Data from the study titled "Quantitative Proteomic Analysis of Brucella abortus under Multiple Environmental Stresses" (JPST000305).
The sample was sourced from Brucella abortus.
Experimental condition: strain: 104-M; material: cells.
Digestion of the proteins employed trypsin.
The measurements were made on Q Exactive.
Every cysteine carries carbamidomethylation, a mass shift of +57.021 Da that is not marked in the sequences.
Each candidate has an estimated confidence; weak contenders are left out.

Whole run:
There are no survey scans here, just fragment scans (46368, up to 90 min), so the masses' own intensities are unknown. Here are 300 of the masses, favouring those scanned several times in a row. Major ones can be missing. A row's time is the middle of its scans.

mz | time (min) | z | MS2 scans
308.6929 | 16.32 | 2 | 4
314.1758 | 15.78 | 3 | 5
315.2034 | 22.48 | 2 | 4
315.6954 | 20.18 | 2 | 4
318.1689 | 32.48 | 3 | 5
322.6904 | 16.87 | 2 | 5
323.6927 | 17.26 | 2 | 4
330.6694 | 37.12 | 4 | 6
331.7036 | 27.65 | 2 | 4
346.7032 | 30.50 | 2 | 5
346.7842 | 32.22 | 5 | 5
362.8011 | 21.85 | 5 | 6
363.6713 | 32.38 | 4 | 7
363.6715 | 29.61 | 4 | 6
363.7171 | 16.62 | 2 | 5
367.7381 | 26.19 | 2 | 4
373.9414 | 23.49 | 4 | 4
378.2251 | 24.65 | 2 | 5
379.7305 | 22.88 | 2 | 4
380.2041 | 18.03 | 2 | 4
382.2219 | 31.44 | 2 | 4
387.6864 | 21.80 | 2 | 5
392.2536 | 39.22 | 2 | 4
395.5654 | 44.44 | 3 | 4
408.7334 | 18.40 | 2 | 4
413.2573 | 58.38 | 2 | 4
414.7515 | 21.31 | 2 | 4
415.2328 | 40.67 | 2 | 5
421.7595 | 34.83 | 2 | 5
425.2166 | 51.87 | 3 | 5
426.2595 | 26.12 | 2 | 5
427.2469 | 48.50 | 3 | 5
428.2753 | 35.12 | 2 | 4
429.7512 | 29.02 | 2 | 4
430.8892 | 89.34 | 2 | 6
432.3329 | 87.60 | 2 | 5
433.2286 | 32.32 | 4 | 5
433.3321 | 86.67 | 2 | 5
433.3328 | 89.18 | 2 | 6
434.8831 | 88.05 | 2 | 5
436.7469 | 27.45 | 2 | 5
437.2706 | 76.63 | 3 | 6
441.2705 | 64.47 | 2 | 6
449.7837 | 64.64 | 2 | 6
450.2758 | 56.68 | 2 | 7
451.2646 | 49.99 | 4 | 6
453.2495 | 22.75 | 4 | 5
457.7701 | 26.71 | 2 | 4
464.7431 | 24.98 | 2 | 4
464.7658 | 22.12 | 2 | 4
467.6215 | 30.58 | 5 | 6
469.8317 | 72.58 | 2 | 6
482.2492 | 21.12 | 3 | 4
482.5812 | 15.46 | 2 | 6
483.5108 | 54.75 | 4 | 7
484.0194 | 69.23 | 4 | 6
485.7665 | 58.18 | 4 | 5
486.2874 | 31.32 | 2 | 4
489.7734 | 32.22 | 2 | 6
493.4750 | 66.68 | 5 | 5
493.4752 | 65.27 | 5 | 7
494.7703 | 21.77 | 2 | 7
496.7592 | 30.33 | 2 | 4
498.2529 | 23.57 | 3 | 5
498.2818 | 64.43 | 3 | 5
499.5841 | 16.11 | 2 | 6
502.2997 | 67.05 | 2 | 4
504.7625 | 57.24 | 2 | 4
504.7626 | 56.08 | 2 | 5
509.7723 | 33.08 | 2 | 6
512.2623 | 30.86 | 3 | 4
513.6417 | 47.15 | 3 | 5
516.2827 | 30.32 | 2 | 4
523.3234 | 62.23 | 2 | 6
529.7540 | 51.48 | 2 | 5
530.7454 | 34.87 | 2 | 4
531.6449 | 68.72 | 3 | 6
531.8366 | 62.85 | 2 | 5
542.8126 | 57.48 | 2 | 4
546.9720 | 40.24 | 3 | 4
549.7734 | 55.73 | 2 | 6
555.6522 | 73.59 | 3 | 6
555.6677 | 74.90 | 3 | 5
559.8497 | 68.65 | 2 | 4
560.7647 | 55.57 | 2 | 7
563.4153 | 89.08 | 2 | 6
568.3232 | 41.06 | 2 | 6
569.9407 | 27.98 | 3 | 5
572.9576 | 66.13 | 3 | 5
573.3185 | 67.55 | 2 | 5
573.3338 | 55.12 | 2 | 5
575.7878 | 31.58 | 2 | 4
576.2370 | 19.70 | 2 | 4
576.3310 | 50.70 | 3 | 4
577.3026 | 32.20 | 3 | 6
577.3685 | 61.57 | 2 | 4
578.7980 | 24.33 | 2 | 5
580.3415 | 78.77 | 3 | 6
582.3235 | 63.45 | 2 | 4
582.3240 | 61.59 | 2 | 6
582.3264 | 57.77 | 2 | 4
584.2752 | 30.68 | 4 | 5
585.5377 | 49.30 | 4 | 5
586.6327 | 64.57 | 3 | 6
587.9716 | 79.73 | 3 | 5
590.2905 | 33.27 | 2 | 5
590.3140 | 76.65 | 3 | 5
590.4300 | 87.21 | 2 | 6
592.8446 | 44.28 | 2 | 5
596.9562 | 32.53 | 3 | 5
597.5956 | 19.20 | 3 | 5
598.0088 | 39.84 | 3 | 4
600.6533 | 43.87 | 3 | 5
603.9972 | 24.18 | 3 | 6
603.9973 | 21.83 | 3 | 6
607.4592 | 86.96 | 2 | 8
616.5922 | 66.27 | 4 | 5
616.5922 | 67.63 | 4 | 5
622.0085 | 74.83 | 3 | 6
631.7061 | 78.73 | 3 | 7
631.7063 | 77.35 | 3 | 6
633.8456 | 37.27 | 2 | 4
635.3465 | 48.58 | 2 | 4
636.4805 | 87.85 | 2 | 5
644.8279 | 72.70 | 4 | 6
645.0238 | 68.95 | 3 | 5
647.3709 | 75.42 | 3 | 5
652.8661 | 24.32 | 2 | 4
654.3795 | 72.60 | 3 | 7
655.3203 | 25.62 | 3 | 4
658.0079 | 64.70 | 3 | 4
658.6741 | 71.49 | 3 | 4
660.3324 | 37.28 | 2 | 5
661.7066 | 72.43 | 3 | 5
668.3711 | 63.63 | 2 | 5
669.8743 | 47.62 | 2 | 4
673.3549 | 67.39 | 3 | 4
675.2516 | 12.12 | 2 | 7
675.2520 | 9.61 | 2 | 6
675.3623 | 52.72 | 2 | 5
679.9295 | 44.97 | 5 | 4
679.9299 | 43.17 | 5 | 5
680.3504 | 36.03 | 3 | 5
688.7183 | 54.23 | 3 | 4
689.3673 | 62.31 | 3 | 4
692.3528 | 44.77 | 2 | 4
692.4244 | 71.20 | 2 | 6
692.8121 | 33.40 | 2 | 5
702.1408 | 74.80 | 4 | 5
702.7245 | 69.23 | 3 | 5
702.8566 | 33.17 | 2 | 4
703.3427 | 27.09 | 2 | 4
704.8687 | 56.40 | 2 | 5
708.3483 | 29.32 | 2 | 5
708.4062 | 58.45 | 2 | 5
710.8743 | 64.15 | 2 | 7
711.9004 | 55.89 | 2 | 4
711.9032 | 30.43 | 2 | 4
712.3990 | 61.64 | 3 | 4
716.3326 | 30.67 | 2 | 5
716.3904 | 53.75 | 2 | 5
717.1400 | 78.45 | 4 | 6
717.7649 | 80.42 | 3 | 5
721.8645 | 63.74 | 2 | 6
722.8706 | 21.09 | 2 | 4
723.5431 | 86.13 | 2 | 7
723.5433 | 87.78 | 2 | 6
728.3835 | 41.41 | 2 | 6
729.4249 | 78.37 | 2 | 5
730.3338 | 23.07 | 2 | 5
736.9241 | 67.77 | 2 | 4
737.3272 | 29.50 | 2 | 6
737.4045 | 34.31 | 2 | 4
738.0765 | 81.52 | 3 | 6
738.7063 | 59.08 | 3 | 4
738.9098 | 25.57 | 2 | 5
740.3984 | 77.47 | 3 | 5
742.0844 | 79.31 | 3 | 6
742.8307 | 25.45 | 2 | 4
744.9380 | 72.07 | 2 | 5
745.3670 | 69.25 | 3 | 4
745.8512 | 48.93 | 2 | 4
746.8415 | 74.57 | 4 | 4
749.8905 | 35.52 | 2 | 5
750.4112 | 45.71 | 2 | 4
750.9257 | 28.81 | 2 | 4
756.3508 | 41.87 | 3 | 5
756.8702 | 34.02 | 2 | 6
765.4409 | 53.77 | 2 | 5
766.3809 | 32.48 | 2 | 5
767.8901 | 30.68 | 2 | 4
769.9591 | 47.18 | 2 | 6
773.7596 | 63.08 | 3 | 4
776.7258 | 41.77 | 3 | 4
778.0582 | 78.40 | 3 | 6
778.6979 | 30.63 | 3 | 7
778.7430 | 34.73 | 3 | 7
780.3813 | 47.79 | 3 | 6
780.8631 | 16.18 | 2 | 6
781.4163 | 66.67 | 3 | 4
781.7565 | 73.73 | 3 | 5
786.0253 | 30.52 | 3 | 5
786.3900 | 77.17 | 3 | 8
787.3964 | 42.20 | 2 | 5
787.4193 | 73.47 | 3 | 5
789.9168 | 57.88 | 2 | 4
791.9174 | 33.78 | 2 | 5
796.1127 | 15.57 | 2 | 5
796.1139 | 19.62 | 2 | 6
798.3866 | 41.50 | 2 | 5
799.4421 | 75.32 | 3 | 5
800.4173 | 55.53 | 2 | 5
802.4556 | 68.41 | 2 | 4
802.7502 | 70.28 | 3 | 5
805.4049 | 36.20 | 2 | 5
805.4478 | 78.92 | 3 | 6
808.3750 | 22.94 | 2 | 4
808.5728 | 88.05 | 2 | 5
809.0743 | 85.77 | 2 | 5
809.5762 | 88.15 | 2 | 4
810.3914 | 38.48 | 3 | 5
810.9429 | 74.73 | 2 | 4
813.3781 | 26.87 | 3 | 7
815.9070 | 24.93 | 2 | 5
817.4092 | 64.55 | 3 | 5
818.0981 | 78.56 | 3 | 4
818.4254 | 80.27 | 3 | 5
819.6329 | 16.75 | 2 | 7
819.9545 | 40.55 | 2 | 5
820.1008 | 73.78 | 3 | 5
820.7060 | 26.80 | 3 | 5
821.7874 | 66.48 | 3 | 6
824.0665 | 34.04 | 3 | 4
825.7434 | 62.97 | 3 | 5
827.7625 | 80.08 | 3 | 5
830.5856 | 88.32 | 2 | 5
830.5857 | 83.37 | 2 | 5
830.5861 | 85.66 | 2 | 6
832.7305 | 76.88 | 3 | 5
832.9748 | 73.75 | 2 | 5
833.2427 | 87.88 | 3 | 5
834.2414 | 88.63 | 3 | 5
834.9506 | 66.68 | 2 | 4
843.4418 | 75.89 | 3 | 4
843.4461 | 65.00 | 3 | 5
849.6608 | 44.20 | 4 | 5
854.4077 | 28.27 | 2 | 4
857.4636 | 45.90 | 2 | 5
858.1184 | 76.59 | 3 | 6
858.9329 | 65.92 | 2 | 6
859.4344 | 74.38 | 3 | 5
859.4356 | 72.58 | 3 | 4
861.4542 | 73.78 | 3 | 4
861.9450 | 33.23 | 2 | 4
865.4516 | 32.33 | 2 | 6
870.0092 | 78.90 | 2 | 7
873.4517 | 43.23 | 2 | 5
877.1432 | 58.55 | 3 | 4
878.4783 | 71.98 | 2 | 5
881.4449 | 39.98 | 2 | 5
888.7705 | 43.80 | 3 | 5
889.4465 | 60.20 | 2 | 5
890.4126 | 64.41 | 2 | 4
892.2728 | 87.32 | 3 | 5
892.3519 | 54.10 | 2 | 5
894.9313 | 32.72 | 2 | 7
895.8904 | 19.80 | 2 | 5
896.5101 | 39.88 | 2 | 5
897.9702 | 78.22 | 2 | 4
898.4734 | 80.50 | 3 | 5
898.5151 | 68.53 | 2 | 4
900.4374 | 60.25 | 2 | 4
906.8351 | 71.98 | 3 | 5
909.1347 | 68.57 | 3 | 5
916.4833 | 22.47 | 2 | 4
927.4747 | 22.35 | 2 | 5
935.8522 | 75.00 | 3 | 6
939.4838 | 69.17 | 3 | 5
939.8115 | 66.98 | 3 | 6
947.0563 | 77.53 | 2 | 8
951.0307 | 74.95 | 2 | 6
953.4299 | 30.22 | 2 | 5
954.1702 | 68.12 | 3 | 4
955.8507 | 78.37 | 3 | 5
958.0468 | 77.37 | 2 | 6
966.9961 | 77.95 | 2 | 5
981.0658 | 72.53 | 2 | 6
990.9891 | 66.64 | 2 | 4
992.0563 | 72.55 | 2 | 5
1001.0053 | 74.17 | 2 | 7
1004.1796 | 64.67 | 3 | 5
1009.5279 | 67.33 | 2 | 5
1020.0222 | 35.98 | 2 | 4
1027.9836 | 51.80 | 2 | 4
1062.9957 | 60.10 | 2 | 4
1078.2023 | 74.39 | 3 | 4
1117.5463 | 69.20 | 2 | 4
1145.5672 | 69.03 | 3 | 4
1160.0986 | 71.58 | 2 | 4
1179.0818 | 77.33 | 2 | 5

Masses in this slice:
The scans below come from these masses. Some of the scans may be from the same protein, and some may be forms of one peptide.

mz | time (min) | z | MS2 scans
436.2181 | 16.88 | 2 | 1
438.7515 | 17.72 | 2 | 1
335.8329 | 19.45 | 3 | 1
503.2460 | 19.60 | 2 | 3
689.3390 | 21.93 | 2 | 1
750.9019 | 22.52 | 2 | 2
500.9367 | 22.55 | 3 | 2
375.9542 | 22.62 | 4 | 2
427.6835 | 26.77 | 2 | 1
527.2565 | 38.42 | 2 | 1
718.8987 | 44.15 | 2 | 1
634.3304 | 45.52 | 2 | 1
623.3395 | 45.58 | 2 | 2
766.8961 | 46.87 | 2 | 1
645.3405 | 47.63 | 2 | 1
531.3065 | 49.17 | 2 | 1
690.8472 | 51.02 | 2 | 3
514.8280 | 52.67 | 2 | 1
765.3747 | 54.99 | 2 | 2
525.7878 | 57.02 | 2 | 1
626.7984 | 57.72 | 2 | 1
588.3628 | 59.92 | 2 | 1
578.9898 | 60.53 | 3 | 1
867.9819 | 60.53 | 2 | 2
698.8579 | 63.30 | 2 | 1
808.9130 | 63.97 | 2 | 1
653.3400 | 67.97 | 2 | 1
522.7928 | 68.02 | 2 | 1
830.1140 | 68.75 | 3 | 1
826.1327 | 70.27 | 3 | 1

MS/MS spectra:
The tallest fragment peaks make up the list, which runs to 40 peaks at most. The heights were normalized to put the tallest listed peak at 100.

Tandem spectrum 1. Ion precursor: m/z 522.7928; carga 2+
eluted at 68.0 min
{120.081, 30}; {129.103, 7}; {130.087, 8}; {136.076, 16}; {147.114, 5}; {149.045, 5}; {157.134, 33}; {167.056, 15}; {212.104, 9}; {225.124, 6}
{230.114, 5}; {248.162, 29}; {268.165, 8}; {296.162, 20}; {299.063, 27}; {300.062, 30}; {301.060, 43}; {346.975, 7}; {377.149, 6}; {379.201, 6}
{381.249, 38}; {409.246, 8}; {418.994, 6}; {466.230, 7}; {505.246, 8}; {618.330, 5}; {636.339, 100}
Fragment assignments: y1 at 147.114; y2 at 248.162; y3 at 379.201; y4 at 466.230; y6 at 636.339; b2 at 225.124; b3 at 296.162; b4 at 409.246; y1-H2O at 129.103; y1-NH3 at 130.087; y5-H2O at 505.246; y6-H2O at 618.330; a3 at 268.165; a4 at 381.249; GSMT internal at 377.149
Assignment: [-17.0265]-QLAIIGSMTK
Probability correct: 99%
Not ruled out: none
Source protein: Signal recognition particle protein (ffh, Q57B63)

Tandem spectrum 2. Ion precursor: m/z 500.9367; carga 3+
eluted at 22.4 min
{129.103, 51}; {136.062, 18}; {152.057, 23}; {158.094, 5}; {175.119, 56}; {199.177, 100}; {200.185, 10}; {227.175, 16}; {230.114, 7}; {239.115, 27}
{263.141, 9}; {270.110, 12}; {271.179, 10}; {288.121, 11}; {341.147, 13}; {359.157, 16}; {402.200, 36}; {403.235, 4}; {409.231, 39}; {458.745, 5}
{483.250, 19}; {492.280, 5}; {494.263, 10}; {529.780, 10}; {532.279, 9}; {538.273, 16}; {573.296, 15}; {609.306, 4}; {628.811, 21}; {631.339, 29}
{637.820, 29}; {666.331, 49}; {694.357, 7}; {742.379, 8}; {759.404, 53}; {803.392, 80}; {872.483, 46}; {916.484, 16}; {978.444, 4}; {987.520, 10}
Fragment assignments: y1 at 175.119; y3 at 409.231; y4 at 538.273; y5 at 666.331; y6 at 803.392; y6++ at 402.200; y7 at 916.484; y7++ at 458.745; y8 at 987.520; y8++ at 494.263; y9++ at 529.780; y10++ at 573.296; y11++ at 637.820; y12++ at 694.357; b2 at 227.175; y1-NH3 at 158.094; y11-H2O++ at 628.811; a2 at 199.177; SAA internal at 230.114; ESA-H2O internal at 270.110; ESA internal at 288.121; ESAA internal at 359.157
Assignment: LIESAAIHQEPHR
Probability correct: 99%
Not ruled out: none
Source protein: Arginine--tRNA ligase (argS, Q57DN0)

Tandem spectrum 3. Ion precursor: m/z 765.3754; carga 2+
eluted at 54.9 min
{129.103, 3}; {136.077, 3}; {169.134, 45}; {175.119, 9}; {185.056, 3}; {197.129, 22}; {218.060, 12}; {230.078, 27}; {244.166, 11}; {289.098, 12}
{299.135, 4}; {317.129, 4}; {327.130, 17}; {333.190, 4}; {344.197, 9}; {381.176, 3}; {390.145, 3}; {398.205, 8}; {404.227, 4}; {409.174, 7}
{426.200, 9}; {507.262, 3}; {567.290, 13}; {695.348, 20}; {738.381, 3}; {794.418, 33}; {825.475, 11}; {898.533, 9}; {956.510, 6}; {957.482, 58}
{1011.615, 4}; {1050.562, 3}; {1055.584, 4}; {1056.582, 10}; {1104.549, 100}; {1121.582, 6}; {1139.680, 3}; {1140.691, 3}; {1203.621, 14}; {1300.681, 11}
Fragment assignments: y1 at 175.119; y3 at 333.190; y4 at 404.227; y5 at 567.290; y6 at 695.348; y7 at 794.418; y8 at 957.482; y9 at 1104.549; y10 at 1203.621; y11 at 1300.681; b2 at 230.078; b3 at 327.130; b4 at 426.200; b4-NH3 at 409.174; a3 at 299.135; a4 at 398.205; PV-CO internal at 169.134; PV internal at 197.129; PVF internal at 344.197; PVFY internal at 507.262; immonium Y at 136.077
Assignment: DNPVFYVQYASAR
Probability correct: 99%
Not ruled out: none
Source protein: Arginine--tRNA ligase (argS, Q57DN0)

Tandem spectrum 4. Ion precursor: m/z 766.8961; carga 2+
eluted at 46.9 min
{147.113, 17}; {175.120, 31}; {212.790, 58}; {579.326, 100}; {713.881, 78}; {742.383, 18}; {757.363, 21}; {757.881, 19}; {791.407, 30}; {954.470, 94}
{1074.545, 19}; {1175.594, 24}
Fragment assignments: y1 at 175.120; y5 at 579.326; y7 at 791.407; b7 at 742.383; b9 at 954.470; y10-NH3 at 1074.545; y11-NH3 at 1175.594; parent-H2O++ at 757.881
Assignment: [+42.0106]-AVQTGSRPDSLFGR
Probability correct: 60%
Not ruled out: none
Source protein: Branched-chain amino acid ABC transporter, permease protein (BruAb1_1771, Q57B96), if the peptide is right

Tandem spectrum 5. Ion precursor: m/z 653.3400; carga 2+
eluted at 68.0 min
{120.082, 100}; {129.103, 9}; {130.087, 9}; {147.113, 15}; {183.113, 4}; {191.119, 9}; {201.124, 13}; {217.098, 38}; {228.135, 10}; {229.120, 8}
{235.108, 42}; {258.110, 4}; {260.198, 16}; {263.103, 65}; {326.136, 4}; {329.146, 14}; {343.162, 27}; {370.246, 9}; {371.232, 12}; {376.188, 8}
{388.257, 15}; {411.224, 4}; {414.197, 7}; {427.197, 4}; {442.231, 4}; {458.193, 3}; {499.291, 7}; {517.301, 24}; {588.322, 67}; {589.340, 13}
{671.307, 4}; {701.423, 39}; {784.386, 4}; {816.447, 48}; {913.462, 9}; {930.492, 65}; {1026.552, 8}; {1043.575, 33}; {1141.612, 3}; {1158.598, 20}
Fragment assignments: y1 at 147.113; y2 at 260.198; y3 at 388.257; y4 at 517.301; y6 at 701.423; y7 at 816.447; y8 at 930.492; y9 at 1043.575; y10 at 1158.598; b2 at 263.103; b3 at 376.188; y1-H2O at 129.103; y1-NH3 at 130.087; y3-H2O at 370.246; y3-NH3 at 371.232; y4-H2O at 499.291; y8-NH3 at 913.462; y9-NH3 at 1026.552; a2 at 235.108; DL-CO internal at 201.124; LN internal at 228.135; DL internal at 229.120; EQ internal at 258.110; AEQ internal at 329.146; DLN internal at 343.162; NDLA internal at 414.197; LAEQ internal at 442.231; DLND internal at 458.193; immonium F at 120.082
Assignment: FDLNDLAEQLK
Probability correct: 99%
Not ruled out: none
Source protein: Signal recognition particle protein (ffh, Q57B63)

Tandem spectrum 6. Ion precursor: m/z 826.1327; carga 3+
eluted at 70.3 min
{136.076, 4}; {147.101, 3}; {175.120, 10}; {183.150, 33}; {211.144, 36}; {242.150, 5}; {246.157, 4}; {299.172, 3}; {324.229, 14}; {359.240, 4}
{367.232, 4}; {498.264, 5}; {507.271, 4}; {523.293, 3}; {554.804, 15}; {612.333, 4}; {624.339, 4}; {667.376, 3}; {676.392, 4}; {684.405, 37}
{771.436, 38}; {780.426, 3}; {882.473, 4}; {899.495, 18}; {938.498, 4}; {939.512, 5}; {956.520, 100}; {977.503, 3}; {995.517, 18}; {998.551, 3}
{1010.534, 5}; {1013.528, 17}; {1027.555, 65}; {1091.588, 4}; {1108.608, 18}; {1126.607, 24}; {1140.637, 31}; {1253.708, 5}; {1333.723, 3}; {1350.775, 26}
Fragment assignments: y1 at 175.120; y2 at 246.157; y3 at 359.240; y6 at 684.405; y7 at 771.436; y8 at 899.495; y9 at 956.520; y10 at 1027.555; y11 at 1140.637; y13 at 1350.775; b2 at 242.150; b3 at 299.172; b10 at 1013.528; b11 at 1126.607; y6-NH3 at 667.376; y8-NH3 at 882.473; y10-NH3 at 1010.534; b5-NH3 at 523.293; b6-NH3 at 624.339; b8-NH3 at 780.426; b10-H2O at 995.517; b11-H2O at 1108.608; LP-CO internal at 183.150; LP internal at 211.144; LPI internal at 324.229
Assignment: QLGLQTGVDTLPIIAGQSPVEIAR
Probability correct: 99%
Not ruled out: none
Source protein: Signal recognition particle protein (ffh, Q57B63)

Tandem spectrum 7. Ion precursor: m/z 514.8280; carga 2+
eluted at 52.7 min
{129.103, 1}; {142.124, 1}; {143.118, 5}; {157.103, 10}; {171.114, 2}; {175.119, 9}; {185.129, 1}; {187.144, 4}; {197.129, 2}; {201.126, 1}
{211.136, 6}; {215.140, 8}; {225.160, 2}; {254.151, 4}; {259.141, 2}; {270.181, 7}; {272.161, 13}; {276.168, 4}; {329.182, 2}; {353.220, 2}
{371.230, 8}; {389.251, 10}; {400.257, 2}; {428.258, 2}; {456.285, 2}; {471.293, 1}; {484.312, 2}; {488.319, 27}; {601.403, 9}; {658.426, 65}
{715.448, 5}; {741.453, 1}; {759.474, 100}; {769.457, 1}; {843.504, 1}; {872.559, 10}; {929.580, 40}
Fragment assignments: y1 at 175.119; y2 at 276.168; y3 at 389.251; y4 at 488.319; y5 at 601.403; y6 at 658.426; y7 at 759.474; y8 at 872.559; y9 at 929.580; b3 at 270.181; b4 at 371.230; y2-NH3 at 259.141; y4-NH3 at 471.293; y9-H2O++ at 456.285; b4-H2O at 353.220; a2 at 129.103; GI-CO internal at 143.118; GI internal at 171.114; IT-CO internal at 187.144; IT-H2O internal at 197.129; IT internal at 215.140; GIT-H2O internal at 254.151; GIT internal at 272.161; GITG internal at 329.182
Assignment: VGITGIVLTR
Probability correct: 99%
Not ruled out: none
Source protein: Signal recognition particle protein (ffh, Q57B63)

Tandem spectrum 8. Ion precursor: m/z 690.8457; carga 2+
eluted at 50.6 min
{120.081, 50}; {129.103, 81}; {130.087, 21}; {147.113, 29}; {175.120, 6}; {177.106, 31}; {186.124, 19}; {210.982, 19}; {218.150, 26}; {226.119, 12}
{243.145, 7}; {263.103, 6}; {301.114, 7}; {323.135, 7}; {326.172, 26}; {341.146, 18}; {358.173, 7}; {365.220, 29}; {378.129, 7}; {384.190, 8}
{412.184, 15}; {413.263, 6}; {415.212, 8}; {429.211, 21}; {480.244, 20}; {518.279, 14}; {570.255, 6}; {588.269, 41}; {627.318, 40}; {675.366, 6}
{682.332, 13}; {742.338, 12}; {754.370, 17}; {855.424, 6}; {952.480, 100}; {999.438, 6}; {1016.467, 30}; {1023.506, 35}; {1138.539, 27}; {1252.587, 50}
Fragment assignments: y1 at 147.113; y2 at 218.150; y3 at 365.220; y4 at 480.244; y5 at 627.318; y6 at 742.338; y7 at 855.424; y8 at 952.480; y9 at 1023.506; y10 at 1138.539; y11 at 1252.587; b2 at 243.145; b3 at 358.173; b4 at 429.211; b7 at 754.370; b9 at 1016.467; y1-H2O at 129.103; y1-NH3 at 130.087; b2-NH3 at 226.119; b3-NH3 at 341.146; b4-NH3 at 412.184; b9-NH3 at 999.438; parent-NH3++ at 682.332; DF internal at 263.103; NDA internal at 301.114; PLD internal at 326.172; DFD internal at 378.129; PLDFD internal at 588.269; immonium F at 120.081
Assignment: KNDAPLDFDFAK
Probability correct: 99%
Not ruled out: none
Source protein: Arginine--tRNA ligase (argS, Q57DN0)

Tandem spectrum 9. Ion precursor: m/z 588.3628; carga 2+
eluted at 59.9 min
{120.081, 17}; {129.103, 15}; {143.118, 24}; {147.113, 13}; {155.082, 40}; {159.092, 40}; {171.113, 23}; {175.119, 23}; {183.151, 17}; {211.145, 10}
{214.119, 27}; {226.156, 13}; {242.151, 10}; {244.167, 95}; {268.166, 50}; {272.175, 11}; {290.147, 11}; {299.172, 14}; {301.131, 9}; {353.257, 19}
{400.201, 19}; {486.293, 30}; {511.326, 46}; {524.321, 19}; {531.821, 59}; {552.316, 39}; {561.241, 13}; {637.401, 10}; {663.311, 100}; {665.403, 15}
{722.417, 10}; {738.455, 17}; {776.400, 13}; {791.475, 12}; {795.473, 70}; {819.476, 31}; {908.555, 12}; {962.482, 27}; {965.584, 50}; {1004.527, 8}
Fragment assignments: y1 at 147.113; y2 at 244.167; y5 at 511.326; y8 at 738.455; y9 at 795.473; y10 at 908.555; y11 at 965.584; y12++ at 531.821; b2 at 211.145; b3 at 268.166; b7 at 552.316; b8 at 665.403; b10 at 819.476; y1-H2O at 129.103; y2-H2O at 226.156; a2 at 183.151; a7 at 524.321; a8 at 637.401; a10 at 791.475; GL-CO internal at 143.118; PG internal at 155.082; GL internal at 171.113
Assignment: LPGLGGGLPGLPK
Probability correct: 99%
Not ruled out: none
Source protein: Signal recognition particle protein (ffh, Q57B63)
Further peaks fit a co-eluting peptide: VNWIPFEDR (2+), giving y1 at 175.119; b2 at 214.119; y2 at 290.147; b3 at 400.201; y5 at 663.311; y6 at 776.400; y7 at 962.482

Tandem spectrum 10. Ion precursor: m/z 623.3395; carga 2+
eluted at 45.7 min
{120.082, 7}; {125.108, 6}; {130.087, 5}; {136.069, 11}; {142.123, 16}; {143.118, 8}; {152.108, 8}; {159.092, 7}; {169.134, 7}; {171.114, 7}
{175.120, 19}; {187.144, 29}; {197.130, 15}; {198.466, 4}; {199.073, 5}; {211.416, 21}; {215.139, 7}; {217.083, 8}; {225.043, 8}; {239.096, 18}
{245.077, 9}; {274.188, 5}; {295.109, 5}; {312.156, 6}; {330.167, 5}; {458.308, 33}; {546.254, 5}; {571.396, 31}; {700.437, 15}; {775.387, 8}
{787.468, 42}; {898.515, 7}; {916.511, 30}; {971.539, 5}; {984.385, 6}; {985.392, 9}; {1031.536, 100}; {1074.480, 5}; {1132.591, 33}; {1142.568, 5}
Fragment assignments: y1 at 175.120; y2 at 274.188; y4 at 458.308; y5 at 571.396; y6 at 700.437; y7 at 787.468; y8 at 916.511; y9 at 1031.536; y10 at 1132.591; b2 at 215.139; b3 at 330.167; y8-H2O at 898.515; b2-H2O at 197.130; b3-H2O at 312.156; a2 at 187.144; TD-H2O internal at 199.073; TD internal at 217.083; DE internal at 245.077
Assignment: LTDESEIALVR
Probability correct: 99%
Not ruled out: none
Source protein: Arginine--tRNA ligase (argS, Q57DN0)

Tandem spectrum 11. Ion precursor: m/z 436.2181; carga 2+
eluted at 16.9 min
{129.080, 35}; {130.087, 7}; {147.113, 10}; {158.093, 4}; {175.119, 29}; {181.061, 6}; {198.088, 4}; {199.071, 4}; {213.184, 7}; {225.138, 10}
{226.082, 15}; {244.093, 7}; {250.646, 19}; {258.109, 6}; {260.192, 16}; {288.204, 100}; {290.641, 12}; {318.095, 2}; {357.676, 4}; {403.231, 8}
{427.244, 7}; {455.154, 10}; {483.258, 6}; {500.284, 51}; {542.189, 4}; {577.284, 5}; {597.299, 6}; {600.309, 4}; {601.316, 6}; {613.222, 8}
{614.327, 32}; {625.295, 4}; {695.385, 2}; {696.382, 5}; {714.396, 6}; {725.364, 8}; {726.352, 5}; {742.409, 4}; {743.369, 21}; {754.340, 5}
Fragment assignments: y1 at 175.119; y2 at 288.204; y3 at 403.231; y4 at 500.284; y4++ at 250.646; y5 at 614.327; y6 at 743.369; b3 at 258.109; y1-NH3 at 158.093; y4-NH3 at 483.258; y5-NH3 at 597.299; y6-H2O at 725.364; EN-H2O internal at 226.082; EN internal at 244.093
Assignment: GAENPDLR
Probability correct: 99%
Not ruled out: none
Source protein: Arginine--tRNA ligase (argS, Q57DN0)

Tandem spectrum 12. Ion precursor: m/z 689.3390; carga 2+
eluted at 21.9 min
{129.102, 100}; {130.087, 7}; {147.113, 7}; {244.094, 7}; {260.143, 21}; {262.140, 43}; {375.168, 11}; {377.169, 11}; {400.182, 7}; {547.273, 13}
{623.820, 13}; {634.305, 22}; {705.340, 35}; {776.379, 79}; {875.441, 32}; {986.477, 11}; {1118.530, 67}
Fragment assignments: y1 at 147.113; y2 at 262.140; y3 at 377.169; y5 at 547.273; y6 at 634.305; y7 at 705.340; y8 at 776.379; y9 at 875.441; y11 at 1118.530; y12++ at 623.820; b2 at 260.143; b3 at 375.168; y1-H2O at 129.102; y1-NH3 at 130.087; y10-NH3 at 986.477; DQ internal at 244.094
Assignment: MKDQVAASGLDDK
Probability correct: 99%
Not ruled out: none
Source protein: Signal recognition particle protein (ffh, Q57B63)

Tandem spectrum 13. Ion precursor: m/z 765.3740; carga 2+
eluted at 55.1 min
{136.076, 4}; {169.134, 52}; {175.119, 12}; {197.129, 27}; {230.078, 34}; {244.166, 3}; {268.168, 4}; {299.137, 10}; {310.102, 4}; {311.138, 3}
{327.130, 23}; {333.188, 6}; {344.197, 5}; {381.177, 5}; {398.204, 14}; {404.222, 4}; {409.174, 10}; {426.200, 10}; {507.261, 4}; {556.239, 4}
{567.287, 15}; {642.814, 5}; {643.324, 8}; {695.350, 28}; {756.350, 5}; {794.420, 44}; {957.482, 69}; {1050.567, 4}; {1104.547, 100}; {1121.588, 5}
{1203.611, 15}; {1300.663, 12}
The same precursor as scan 3 and at about the same time. Recurring here: that scan's y4, y5, y6, y7, y8, y9, y10 and y11.
Fragment assignments: y1 at 175.119; y3 at 333.188; y4 at 404.222; y5 at 567.287; y6 at 695.350; y7 at 794.420; y8 at 957.482; y9 at 1104.547; y10 at 1203.611; y11 at 1300.663; b2 at 230.078; b3 at 327.130; b4 at 426.200; b3-NH3 at 310.102; b4-NH3 at 409.174; b5-NH3 at 556.239; a3 at 299.137; a4 at 398.204; PV-CO internal at 169.134; PV internal at 197.129; FY internal at 311.138; PVF internal at 344.197; PVFY internal at 507.261; immonium Y at 136.076
Assignment: DNPVFYVQYASAR
Probability correct: 99%
Not ruled out: none
Source protein: Arginine--tRNA ligase (argS, Q57DN0)

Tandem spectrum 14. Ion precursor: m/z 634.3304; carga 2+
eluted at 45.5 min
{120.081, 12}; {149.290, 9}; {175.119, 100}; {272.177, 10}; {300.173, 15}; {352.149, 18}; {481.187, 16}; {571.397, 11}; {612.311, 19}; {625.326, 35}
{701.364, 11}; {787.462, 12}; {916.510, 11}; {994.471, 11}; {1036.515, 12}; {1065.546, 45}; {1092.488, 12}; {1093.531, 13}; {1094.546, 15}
Against scan 10, this peptide measures about 21.98 Da heavier. Recurring here: scan 10's y1, y5, y7 and y8. Shifted by that mass: that scan's b3 to 352.149.
Fragment assignments: y1 at 175.119; y5 at 571.397; y7 at 787.462; y8 at 916.510; b3 at 352.149; b4 at 481.187; b9 at 994.471; b10 at 1093.531; a10 at 1065.546; parent-H2O++ at 625.326
Assignment: LTDESEIALVR, carrying a sodium ion in place of a proton (+21.982 Da) at an undetermined site
Probability correct: 90%
Not ruled out: none
Source protein: Arginine--tRNA ligase (argS, Q57DN0)

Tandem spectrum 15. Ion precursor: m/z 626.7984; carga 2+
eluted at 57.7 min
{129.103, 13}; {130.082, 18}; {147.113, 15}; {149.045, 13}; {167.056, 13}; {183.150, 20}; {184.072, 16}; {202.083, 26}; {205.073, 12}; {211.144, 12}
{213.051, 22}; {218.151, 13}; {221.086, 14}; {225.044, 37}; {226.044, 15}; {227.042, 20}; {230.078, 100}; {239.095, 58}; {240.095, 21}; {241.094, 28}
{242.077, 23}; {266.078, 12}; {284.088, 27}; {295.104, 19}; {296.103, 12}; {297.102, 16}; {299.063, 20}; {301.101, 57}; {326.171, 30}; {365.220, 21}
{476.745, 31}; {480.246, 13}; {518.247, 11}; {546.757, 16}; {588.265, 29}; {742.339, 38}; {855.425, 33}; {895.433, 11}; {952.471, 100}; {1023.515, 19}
Relative to scan 8, this peptide measures about 128.09 Da lighter. The peaks in common include that scan's y1, y2, y3, y4, y6, y7, y8 and y9. Moved by the same mass: scan 8's b3 to 230.078 (b2 here).
Fragment assignments: y1 at 147.113; y2 at 218.151; y3 at 365.220; y4 at 480.246; y6 at 742.339; y7 at 855.425; y8 at 952.471; y8++ at 476.745; y9 at 1023.515; b2 at 230.078; y1-H2O at 129.103; b2-NH3 at 213.051; b3-NH3 at 284.088; a2 at 202.083; PL-CO internal at 183.150; PL internal at 211.144; PLD internal at 326.171; PLDFD internal at 588.265
Assignment: NDAPLDFDFAK
Probability correct: 99%
Not ruled out: none
Source protein: Arginine--tRNA ligase (argS, Q57DN0)

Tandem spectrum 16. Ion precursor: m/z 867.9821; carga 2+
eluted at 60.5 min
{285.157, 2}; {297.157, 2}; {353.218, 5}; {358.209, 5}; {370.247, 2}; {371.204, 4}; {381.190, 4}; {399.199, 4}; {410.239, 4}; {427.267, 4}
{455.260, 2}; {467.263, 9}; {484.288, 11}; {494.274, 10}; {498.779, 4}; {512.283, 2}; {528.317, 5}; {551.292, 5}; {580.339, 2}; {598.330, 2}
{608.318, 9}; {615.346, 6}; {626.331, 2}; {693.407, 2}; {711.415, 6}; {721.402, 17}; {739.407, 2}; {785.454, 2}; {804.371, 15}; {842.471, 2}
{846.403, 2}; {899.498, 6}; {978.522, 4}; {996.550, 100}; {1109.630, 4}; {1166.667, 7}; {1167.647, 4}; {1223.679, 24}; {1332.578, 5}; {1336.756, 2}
Fragment assignments: y4 at 358.209; y6 at 528.317; y7 at 615.346; y9 at 785.454; y10 at 842.471; y11 at 899.498; y12 at 996.550; y12++ at 498.779; y13 at 1109.630; y14 at 1166.667; y15 at 1223.679; y16 at 1336.756; b4 at 285.157; b6 at 399.199; b7 at 512.283; b9 at 626.331; b10 at 739.407; y7-NH3 at 598.330; y8-NH3 at 711.415; b6-H2O at 381.190; b7-H2O at 494.274; b8-H2O at 551.292; b9-H2O at 608.318; b10-H2O at 721.402; a6 at 371.204; a7 at 484.288
Assignment: GGLGGGLGGLPGGGLSGLGGPK
Probability correct: 99%
Not ruled out: none
Source protein: Signal recognition particle protein (ffh, Q57B63)

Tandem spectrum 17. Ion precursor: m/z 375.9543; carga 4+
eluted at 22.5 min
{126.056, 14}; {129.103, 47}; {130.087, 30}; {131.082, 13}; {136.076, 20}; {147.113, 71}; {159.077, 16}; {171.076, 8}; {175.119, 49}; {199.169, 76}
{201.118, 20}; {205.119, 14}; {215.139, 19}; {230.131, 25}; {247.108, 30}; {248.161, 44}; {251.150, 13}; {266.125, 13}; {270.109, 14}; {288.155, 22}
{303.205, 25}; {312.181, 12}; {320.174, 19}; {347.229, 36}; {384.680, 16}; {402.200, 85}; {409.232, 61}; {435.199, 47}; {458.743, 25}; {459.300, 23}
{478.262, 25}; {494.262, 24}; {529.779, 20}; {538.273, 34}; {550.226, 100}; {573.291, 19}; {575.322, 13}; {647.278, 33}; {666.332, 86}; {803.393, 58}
Same neutral mass as scan 2, at another charge and at about the same time. The peaks in common include that scan's y4, y5, y6, y6++, y7++, y8++, y9++ and y10++.
Fragment assignments: y1 at 175.119; y2 at 312.181; y3 at 409.232; y3++ at 205.119; y4 at 538.273; y5 at 666.332; y6 at 803.393; y6++ at 402.200; y7++ at 458.743; y8++ at 494.262; y9++ at 529.779; y10++ at 573.291
Assignment: LIESAAIHQEPHR
Probability correct: 99%
Not ruled out: none
Source protein: Arginine--tRNA ligase (argS, Q57DN0)

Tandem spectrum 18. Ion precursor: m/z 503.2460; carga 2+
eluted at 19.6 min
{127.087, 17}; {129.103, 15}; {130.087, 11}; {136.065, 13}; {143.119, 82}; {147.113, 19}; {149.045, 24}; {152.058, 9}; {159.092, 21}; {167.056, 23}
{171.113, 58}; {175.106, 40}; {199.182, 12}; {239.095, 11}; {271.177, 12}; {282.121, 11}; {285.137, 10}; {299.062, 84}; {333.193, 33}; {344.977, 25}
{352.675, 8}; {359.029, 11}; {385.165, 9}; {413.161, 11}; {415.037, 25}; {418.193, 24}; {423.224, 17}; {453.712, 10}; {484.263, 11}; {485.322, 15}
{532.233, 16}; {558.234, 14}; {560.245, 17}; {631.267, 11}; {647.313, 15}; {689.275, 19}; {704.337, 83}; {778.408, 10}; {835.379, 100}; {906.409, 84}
Fragment assignments: y1 at 147.113; y3 at 423.224; y5 at 647.313; y6 at 704.337; y6++ at 352.675; y7 at 835.379; y7++ at 418.193; y8 at 906.409; y8++ at 453.712; b2 at 171.113; y1-H2O at 129.103; y1-NH3 at 130.087; a2 at 143.119; GSH internal at 282.121; HF internal at 285.137; MGSH internal at 413.161
Assignment: VAMGSHFEK
Probability correct: 99%
Not ruled out: none
Source protein: Arginine--tRNA ligase (argS, Q57DN0)

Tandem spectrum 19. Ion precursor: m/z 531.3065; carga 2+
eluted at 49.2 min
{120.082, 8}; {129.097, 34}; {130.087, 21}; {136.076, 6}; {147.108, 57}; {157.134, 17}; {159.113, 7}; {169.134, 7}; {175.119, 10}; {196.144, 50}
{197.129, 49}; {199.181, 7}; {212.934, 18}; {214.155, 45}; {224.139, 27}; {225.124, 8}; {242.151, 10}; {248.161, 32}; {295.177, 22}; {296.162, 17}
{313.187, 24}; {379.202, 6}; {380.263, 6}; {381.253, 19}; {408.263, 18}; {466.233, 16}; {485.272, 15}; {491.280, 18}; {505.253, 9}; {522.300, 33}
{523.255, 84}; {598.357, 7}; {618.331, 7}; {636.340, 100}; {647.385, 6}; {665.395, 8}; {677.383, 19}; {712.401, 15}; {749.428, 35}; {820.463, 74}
Compared with scan 1, this peptide measures about 17.03 Da heavier. The peaks in common include that scan's y2, y3, y4 and y6. Shifted by that mass: scan 1's b2 to 242.151, b3 to 313.187.
Fragment assignments: y2 at 248.161; y3 at 379.202; y4 at 466.233; y5 at 523.255; y6 at 636.340; y7 at 749.428; y8 at 820.463; b2 at 242.151; b3 at 313.187; y1-NH3 at 130.087; y6-H2O at 618.331; b2-H2O at 224.139; b2-NH3 at 225.124; b3-H2O at 295.177; b3-NH3 at 296.162; b4-H2O at 408.263; b7-H2O at 665.395; a2 at 214.155; parent-H2O++ at 522.300
Assignment: QLAIIGSMTK
Probability correct: 99%
Not ruled out: none
Source protein: Signal recognition particle protein (ffh, Q57B63)
Further peaks fit a co-eluting peptide: KDGAIINMASVASSVK (3+), giving b5 at 485.272; y5 at 491.280; b6 at 598.357; y7 at 677.383; b7 at 712.401

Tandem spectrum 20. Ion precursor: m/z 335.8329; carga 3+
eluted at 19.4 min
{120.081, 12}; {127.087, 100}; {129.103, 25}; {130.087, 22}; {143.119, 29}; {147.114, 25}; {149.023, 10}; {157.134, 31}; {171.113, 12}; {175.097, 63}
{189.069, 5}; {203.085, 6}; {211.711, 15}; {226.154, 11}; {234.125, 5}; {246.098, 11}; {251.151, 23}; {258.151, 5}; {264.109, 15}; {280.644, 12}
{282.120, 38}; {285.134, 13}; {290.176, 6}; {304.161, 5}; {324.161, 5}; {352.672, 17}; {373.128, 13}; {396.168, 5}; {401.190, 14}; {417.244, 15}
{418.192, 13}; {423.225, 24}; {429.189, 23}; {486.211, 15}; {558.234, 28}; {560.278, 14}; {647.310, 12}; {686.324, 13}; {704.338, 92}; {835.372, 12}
Same neutral mass as scan 18, in a different charge state and at about the same time. Shared peaks include scan 18's b2, y1, y3, y5, y6, y6++, y7 and y7++.
Fragment assignments: y1 at 147.114; y3 at 423.225; y4 at 560.278; y4++ at 280.644; y5 at 647.310; y5++ at 324.161; y6 at 704.338; y6++ at 352.672; y7 at 835.372; y7++ at 418.192; b2 at 171.113; y1-H2O at 129.103; y1-NH3 at 130.087; y6-H2O at 686.324; a2 at 143.119; GSH-H2O internal at 264.109; GSH internal at 282.120; GSHF internal at 429.189; immonium F at 120.081
Assignment: VAMGSHFEK
Probability correct: 99%
Not ruled out: none
Source protein: Arginine--tRNA ligase (argS, Q57DN0)

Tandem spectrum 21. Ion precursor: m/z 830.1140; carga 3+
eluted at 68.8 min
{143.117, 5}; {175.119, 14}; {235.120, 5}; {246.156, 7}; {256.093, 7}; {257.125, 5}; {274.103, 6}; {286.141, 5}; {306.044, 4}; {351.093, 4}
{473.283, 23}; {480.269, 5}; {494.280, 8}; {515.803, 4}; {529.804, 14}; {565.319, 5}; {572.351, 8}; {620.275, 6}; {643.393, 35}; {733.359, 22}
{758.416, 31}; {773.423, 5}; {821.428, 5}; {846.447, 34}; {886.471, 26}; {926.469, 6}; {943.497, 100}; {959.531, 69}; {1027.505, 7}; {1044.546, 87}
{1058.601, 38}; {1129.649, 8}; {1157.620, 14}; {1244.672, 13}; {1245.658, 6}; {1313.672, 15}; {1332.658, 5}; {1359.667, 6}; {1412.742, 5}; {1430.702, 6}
Fragment assignments: y1 at 175.119; y2 at 246.156; y4 at 473.283; y5 at 572.351; y6 at 643.393; y7 at 758.416; y8 at 886.471; y9 at 943.497; y10 at 1044.546; y11 at 1157.620; y13 at 1359.667; y14 at 1430.702; b3 at 257.125; b6 at 620.275; b7 at 733.359; b8 at 846.447; b9 at 959.531; b9++ at 480.269; b10 at 1058.601; b10++ at 529.804; b11 at 1129.649; b11++ at 565.319; b12 at 1244.672; b15++ at 773.423; y9-NH3 at 926.469; y10-NH3 at 1027.505; b13-H2O at 1313.672; PH internal at 235.120; ADS-H2O internal at 256.093; ADS internal at 274.103; VAD internal at 286.141
Assignment: AANPHEILLVADSLTGQDAVNLAR
Probability correct: 99%
Not ruled out: none
Source protein: Signal recognition particle protein (ffh, Q57B63)

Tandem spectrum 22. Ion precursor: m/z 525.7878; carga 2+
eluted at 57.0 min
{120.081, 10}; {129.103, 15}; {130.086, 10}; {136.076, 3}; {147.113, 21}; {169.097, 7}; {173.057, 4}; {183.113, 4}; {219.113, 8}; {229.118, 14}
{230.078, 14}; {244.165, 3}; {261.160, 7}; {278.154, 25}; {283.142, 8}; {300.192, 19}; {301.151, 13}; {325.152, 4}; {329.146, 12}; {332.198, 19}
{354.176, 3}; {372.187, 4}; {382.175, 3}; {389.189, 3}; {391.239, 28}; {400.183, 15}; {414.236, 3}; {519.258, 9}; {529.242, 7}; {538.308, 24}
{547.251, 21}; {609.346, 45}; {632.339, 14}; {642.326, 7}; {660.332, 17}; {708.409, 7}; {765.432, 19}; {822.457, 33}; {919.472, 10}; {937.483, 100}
Fragment assignments: no ion series assigned
Assignment: unassigned

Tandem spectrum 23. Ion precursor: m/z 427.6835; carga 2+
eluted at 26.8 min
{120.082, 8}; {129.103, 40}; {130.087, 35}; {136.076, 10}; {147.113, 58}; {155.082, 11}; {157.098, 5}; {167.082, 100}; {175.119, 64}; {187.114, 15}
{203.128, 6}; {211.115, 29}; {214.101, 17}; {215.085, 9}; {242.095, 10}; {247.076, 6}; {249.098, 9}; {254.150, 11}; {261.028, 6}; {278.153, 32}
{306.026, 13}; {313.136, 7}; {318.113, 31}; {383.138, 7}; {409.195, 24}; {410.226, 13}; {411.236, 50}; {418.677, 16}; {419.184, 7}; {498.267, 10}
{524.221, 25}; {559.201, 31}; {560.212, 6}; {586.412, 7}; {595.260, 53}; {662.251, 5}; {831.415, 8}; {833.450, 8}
Fragment assignments: y1 at 147.113; y2 at 278.153; y3 at 409.195; y4 at 524.221; y5 at 595.260; y1-H2O at 129.103; y1-NH3 at 130.087; b2-H2O at 242.095; b3-H2O at 313.136; b5-H2O at 559.201; parent-H2O++ at 418.677; MAD internal at 318.113
Assignment: QMADMMK
Probability correct: 99%
Not ruled out: none
Source protein: Signal recognition particle protein (ffh, Q57B63)

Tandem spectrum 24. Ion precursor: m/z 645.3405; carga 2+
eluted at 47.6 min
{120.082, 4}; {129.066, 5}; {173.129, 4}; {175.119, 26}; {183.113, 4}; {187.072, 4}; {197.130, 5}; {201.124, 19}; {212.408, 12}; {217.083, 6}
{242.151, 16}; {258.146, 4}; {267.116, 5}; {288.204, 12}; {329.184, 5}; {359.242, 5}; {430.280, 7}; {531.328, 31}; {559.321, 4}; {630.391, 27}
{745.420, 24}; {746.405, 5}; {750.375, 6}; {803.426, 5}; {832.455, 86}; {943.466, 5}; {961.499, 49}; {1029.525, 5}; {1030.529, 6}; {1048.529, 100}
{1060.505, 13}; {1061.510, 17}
Fragment assignments: y1 at 175.119; y2 at 288.204; y3 at 359.242; y4 at 430.280; y5 at 531.328; y6 at 630.391; y7 at 745.420; y8 at 832.455; y9 at 961.499; y10 at 1048.529; b2 at 129.066; b3 at 242.151; b4 at 329.184; y10-H2O at 1030.529; LS-CO internal at 173.129; LS-H2O internal at 183.113; LS internal at 201.124; SE internal at 217.083
Assignment: GALSESDVTAALR
Probability correct: 99%
Not ruled out: none
Source protein: Signal recognition particle protein (ffh, Q57B63)

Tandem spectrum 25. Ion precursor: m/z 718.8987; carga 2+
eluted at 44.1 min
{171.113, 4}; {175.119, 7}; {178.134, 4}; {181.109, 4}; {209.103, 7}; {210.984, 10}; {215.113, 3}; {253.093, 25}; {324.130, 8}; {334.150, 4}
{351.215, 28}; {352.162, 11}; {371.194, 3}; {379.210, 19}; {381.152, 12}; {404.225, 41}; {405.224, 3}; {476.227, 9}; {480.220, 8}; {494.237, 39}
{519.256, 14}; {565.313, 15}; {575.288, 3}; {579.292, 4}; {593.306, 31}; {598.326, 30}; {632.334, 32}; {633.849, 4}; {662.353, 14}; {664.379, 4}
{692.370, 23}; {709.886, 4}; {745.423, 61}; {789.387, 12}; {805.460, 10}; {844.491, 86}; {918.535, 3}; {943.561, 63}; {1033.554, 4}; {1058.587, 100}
Fragment assignments: y1 at 175.119; y4 at 404.225; y5 at 519.256; y6 at 632.334; y7 at 745.423; y8 at 844.491; y9 at 943.561; y10 at 1058.587; y11++ at 598.326; y12++ at 633.849; y13++ at 662.353; b2 at 171.113; b4 at 379.210; b5 at 494.237; b6 at 593.306; b7 at 692.370; b8 at 805.460; b9 at 918.535; y2-NH3 at 215.113; b5-H2O at 476.227; a4 at 351.215; a6 at 565.313; a7 at 664.379; parent-H2O++ at 709.886; AH-CO internal at 181.109; AH internal at 209.103; HD internal at 253.093; AHD internal at 324.130; HDV internal at 352.162; GAHD internal at 381.152
Assignment: LGAHDVVILDTAGR
Probability correct: 99%
Not ruled out: none
Source protein: Signal recognition particle protein (ffh, Q57B63)

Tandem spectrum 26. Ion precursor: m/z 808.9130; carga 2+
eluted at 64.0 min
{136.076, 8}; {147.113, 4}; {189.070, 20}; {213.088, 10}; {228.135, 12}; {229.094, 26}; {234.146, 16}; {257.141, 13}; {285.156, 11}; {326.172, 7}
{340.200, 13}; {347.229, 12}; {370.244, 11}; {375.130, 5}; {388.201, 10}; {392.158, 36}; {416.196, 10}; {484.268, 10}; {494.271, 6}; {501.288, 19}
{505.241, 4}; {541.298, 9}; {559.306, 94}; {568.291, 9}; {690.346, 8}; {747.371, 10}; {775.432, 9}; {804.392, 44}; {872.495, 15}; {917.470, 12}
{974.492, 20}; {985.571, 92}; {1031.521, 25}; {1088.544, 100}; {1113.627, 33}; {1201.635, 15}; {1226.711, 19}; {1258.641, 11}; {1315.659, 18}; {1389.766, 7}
Fragment assignments: y1 at 147.113; y2 at 234.146; y3 at 347.229; y5 at 559.306; y6 at 690.346; y7 at 747.371; y8 at 804.392; y9 at 917.470; y10 at 974.492; y11 at 1031.521; y12 at 1088.544; y13 at 1201.635; y14 at 1258.641; y15 at 1315.659; b2 at 189.070; b5 at 416.196; y5-H2O at 541.298; b7-H2O at 568.291; a5 at 388.201; PD internal at 213.088; GLG internal at 228.135; GLGG internal at 285.156; PDL internal at 326.172
Assignment: MGLGGLGGGLGGMPDLSK
Probability correct: 99%
Not ruled out: none
Source protein: Signal recognition particle protein (ffh, Q57B63)
Further peaks fit a co-eluting peptide: NNYLQPLALSLSER (2+), giving b2 at 229.094; b3 at 392.158; b4 at 505.241; y7 at 775.432; y9 at 985.571; y10 at 1113.627; y11 at 1226.711; y12 at 1389.766

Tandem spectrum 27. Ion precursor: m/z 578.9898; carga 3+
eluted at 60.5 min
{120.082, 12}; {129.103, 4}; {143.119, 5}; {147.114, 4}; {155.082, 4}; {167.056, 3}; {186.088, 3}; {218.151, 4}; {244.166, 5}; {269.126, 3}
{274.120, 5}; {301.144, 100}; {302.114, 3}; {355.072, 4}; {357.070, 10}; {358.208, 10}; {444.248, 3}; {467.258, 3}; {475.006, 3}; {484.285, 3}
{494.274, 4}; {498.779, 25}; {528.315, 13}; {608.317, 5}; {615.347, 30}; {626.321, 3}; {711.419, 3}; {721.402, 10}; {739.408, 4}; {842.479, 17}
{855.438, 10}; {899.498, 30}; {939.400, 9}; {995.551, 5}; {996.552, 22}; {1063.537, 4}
The same neutral mass as scan 16, at another charge and at about the same time. Recurring here: that scan's b10, y4, y6, y7, y10, y11, y12 and y12++.
Fragment assignments: y1 at 147.114; y2 at 244.166; y4 at 358.208; y6 at 528.315; y7 at 615.347; y10 at 842.479; y11 at 899.498; y12 at 996.552; y12++ at 498.779; b9 at 626.321; b10 at 739.408; y1-H2O at 129.103; b7-H2O at 494.274; b9-H2O at 608.317; b10-H2O at 721.402; a10 at 711.419; PG internal at 155.082; PGGG internal at 269.126
Assignment: GGLGGGLGGLPGGGLSGLGGPK
Probability correct: 90%
Not ruled out: none
Source protein: Signal recognition particle protein (ffh, Q57B63)

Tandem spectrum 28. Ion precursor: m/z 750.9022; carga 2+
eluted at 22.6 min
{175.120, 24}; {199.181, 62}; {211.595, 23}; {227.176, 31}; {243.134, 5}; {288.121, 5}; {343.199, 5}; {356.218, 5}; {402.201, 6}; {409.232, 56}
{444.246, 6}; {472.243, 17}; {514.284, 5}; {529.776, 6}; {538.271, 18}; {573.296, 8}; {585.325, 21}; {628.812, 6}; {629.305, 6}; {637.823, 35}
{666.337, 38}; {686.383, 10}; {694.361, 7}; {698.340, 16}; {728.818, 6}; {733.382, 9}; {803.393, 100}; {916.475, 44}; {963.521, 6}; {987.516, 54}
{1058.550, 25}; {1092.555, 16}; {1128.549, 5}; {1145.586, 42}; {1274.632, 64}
The same neutral mass as scan 2, at another charge and at about the same time. Recurring here: that scan's y6, y6++, y7, y8, y9++, y10++, y11++ and y12++.
Fragment assignments: y1 at 175.120; y3 at 409.232; y4 at 538.271; y5 at 666.337; y6 at 803.393; y6++ at 402.201; y7 at 916.475; y8 at 987.516; y9 at 1058.550; y9++ at 529.776; y10 at 1145.586; y10++ at 573.296; y11 at 1274.632; y11++ at 637.823; y12++ at 694.361; b2 at 227.176; b3 at 356.218; b5 at 514.284; b6 at 585.325; b9 at 963.521; y10-NH3 at 1128.549; y11-H2O++ at 628.812; y11-NH3++ at 629.305; a2 at 199.181; IE internal at 243.134; ESA internal at 288.121; SAAI internal at 343.199
Assignment: LIESAAIHQEPHR
Probability correct: 99%
Not ruled out: none
Source protein: Arginine--tRNA ligase (argS, Q57DN0)

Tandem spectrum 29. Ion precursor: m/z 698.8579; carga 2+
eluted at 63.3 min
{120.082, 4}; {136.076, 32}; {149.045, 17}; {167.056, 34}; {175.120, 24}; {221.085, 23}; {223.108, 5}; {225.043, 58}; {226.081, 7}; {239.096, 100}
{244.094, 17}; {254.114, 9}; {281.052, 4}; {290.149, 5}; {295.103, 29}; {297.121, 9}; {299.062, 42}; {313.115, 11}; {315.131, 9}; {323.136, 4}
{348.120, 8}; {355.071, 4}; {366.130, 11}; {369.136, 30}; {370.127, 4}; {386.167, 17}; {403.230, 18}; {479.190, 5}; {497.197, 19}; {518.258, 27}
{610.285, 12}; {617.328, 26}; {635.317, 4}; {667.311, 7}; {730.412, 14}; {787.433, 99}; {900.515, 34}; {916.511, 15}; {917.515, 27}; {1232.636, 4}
Fragment assignments: y1 at 175.120; y2 at 290.149; y3 at 403.230; y4 at 518.258; y5 at 617.328; y6 at 730.412; y7 at 787.433; y8 at 900.515; b3 at 254.114; b5 at 497.197; b6 at 610.285; b7 at 667.311; b5-H2O at 479.190; ADQ internal at 315.131; AADQ internal at 386.167
Assignment: [-17.0265]-QAADQLGLVDLDR
Probability correct: 99%
Not ruled out: none
Source protein: Arginine--tRNA ligase (argS, Q57DN0)

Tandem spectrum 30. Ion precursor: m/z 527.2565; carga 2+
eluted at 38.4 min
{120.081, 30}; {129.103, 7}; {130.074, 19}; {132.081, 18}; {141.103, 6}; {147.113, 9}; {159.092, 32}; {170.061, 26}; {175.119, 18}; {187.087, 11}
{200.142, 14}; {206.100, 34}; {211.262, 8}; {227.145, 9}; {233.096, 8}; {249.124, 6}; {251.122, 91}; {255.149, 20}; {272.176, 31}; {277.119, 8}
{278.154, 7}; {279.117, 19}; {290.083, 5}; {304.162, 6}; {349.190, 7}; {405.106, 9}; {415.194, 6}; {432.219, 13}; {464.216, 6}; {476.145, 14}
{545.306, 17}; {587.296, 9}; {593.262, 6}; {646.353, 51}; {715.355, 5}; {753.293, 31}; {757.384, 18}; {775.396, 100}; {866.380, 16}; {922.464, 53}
Fragment assignments: y1 at 175.119; y2 at 304.162; y3 at 432.219; y4 at 545.306; y5 at 646.353; y6 at 775.396; y7 at 922.464; b2 at 279.117; y3-NH3 at 415.194; y6-H2O at 757.384; a2 at 251.122; FE-CO internal at 249.124; FE internal at 277.119; immonium F at 120.081
Assignment: MFETLQER
Probability correct: 99%
Not ruled out: none
Source protein: Signal recognition particle protein (ffh, Q57B63)
Further peaks fit a co-eluting peptide: WICEDAMK (2+), giving y1 at 147.113; y2 at 278.154; y3 at 349.190; y4 at 464.216; y5 at 593.262; y6 at 753.293; y7 at 866.380

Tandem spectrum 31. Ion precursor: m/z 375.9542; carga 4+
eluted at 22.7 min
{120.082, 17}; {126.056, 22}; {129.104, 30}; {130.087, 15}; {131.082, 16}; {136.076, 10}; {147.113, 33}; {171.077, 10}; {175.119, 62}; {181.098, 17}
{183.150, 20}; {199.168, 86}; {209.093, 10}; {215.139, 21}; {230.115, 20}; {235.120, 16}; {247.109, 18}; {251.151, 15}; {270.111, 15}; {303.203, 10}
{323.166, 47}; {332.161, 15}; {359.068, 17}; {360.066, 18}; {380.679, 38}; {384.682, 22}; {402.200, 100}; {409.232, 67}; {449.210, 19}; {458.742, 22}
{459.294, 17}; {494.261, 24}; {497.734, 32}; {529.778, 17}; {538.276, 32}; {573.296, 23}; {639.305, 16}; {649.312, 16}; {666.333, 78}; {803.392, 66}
Same precursor as scan 17 and at about the same time. Shared peaks include scan 17's y4, y5, y6, y6++, y7++, y8++, y9++ and y10++.
Fragment assignments: y1 at 175.119; y3 at 409.232; y4 at 538.276; y5 at 666.333; y6 at 803.392; y6++ at 402.200; y7++ at 458.742; y8++ at 494.261; y9++ at 529.778; y10++ at 573.296; y5-NH3 at 649.312; SAA internal at 230.115; PH internal at 235.120; IH internal at 251.151
Assignment: LIESAAIHQEPHR
Probability correct: 99%
Not ruled out: none
Source protein: Arginine--tRNA ligase (argS, Q57DN0)

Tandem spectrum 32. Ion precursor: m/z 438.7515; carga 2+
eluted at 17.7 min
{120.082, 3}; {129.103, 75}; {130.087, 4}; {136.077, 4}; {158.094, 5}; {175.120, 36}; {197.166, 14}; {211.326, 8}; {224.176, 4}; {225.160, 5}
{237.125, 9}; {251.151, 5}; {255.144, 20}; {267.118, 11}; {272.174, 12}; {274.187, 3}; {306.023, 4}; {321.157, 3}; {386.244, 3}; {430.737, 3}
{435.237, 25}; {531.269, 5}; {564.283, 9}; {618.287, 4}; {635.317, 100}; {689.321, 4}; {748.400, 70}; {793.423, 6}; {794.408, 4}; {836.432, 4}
Fragment assignments: y1 at 175.120; y2 at 272.174; y3 at 435.237; y4 at 564.283; y5 at 635.317; y6 at 748.400; y1-NH3 at 158.094; y2-NH3 at 255.144; y5-NH3 at 618.287; b2-H2O at 224.176; b2-NH3 at 225.160; immonium Y at 136.077
Assignment: KLAEYPR
Probability correct: 99%
Not ruled out: none
Source protein: Arginine--tRNA ligase (argS, Q57DN0)

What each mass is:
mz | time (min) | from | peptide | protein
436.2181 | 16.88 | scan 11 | GAENPDLR | argS
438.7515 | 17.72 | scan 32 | KLAEYPR | argS
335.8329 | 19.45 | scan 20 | VAMGSHFEK | argS
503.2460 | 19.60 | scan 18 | VAMGSHFEK | argS
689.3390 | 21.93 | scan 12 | MKDQVAASGLDDK | ffh
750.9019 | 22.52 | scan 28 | LIESAAIHQEPHR | argS
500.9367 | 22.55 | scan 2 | LIESAAIHQEPHR | argS
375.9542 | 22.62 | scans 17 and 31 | LIESAAIHQEPHR | argS
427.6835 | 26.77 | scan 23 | QMADMMK | ffh
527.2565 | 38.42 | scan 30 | MFETLQER | ffh
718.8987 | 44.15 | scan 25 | LGAHDVVILDTAGR | ffh
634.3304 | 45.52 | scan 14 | LTDESEIALVR with a sodium ion in place of a proton (+21.982 Da); the site is not settled | argS
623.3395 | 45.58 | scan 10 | LTDESEIALVR | argS
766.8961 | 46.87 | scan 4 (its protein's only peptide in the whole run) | [+42.0106]-AVQTGSRPDSLFGR (uncertain) | Branched-chain amino acid ABC transporter, permease protein (Q57B96), if the peptide is right (rests on one peptide)
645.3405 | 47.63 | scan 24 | GALSESDVTAALR | ffh
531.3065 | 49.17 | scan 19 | QLAIIGSMTK | ffh
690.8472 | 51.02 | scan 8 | KNDAPLDFDFAK | argS
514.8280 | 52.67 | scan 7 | VGITGIVLTR | ffh
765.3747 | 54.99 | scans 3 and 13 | DNPVFYVQYASAR | argS
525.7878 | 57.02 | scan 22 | unlabelled | -
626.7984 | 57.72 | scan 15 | NDAPLDFDFAK | argS
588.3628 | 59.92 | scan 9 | LPGLGGGLPGLPK | ffh
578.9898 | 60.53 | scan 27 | GGLGGGLGGLPGGGLSGLGGPK | ffh
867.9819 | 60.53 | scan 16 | GGLGGGLGGLPGGGLSGLGGPK | ffh
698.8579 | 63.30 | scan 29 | [-17.0265]-QAADQLGLVDLDR | argS
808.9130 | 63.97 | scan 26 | MGLGGLGGGLGGMPDLSK | ffh
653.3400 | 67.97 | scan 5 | FDLNDLAEQLK | ffh
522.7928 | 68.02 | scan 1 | [-17.0265]-QLAIIGSMTK | ffh
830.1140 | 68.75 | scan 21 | AANPHEILLVADSLTGQDAVNLAR | ffh
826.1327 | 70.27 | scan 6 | QLGLQTGVDTLPIIAGQSPVEIAR | ffh

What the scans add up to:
- Scans 1, 5, 6, 7, 9, 12, 16, 19, 21, 23, 24, 25, 26, 27 and 30: 13 peptides of Signal recognition particle protein (ffh, Q57B63). These scans cover residues 1-8, 20-32, 150-173, 181-194, 211-234, 240-249, 328-338, 359-371, 376-385, 422-428, 449-466 and 487-521 of its 523 residues.
- Scans 2, 3, 8, 10, 11, 13, 14, 15, 17, 18, 20, 28, 29, 31 and 32: 9 peptides of Arginine--tRNA ligase (argS, Q57DN0). These scans cover residues 430-441, 448-460, 467-519 and 538-545 of its 585 residues.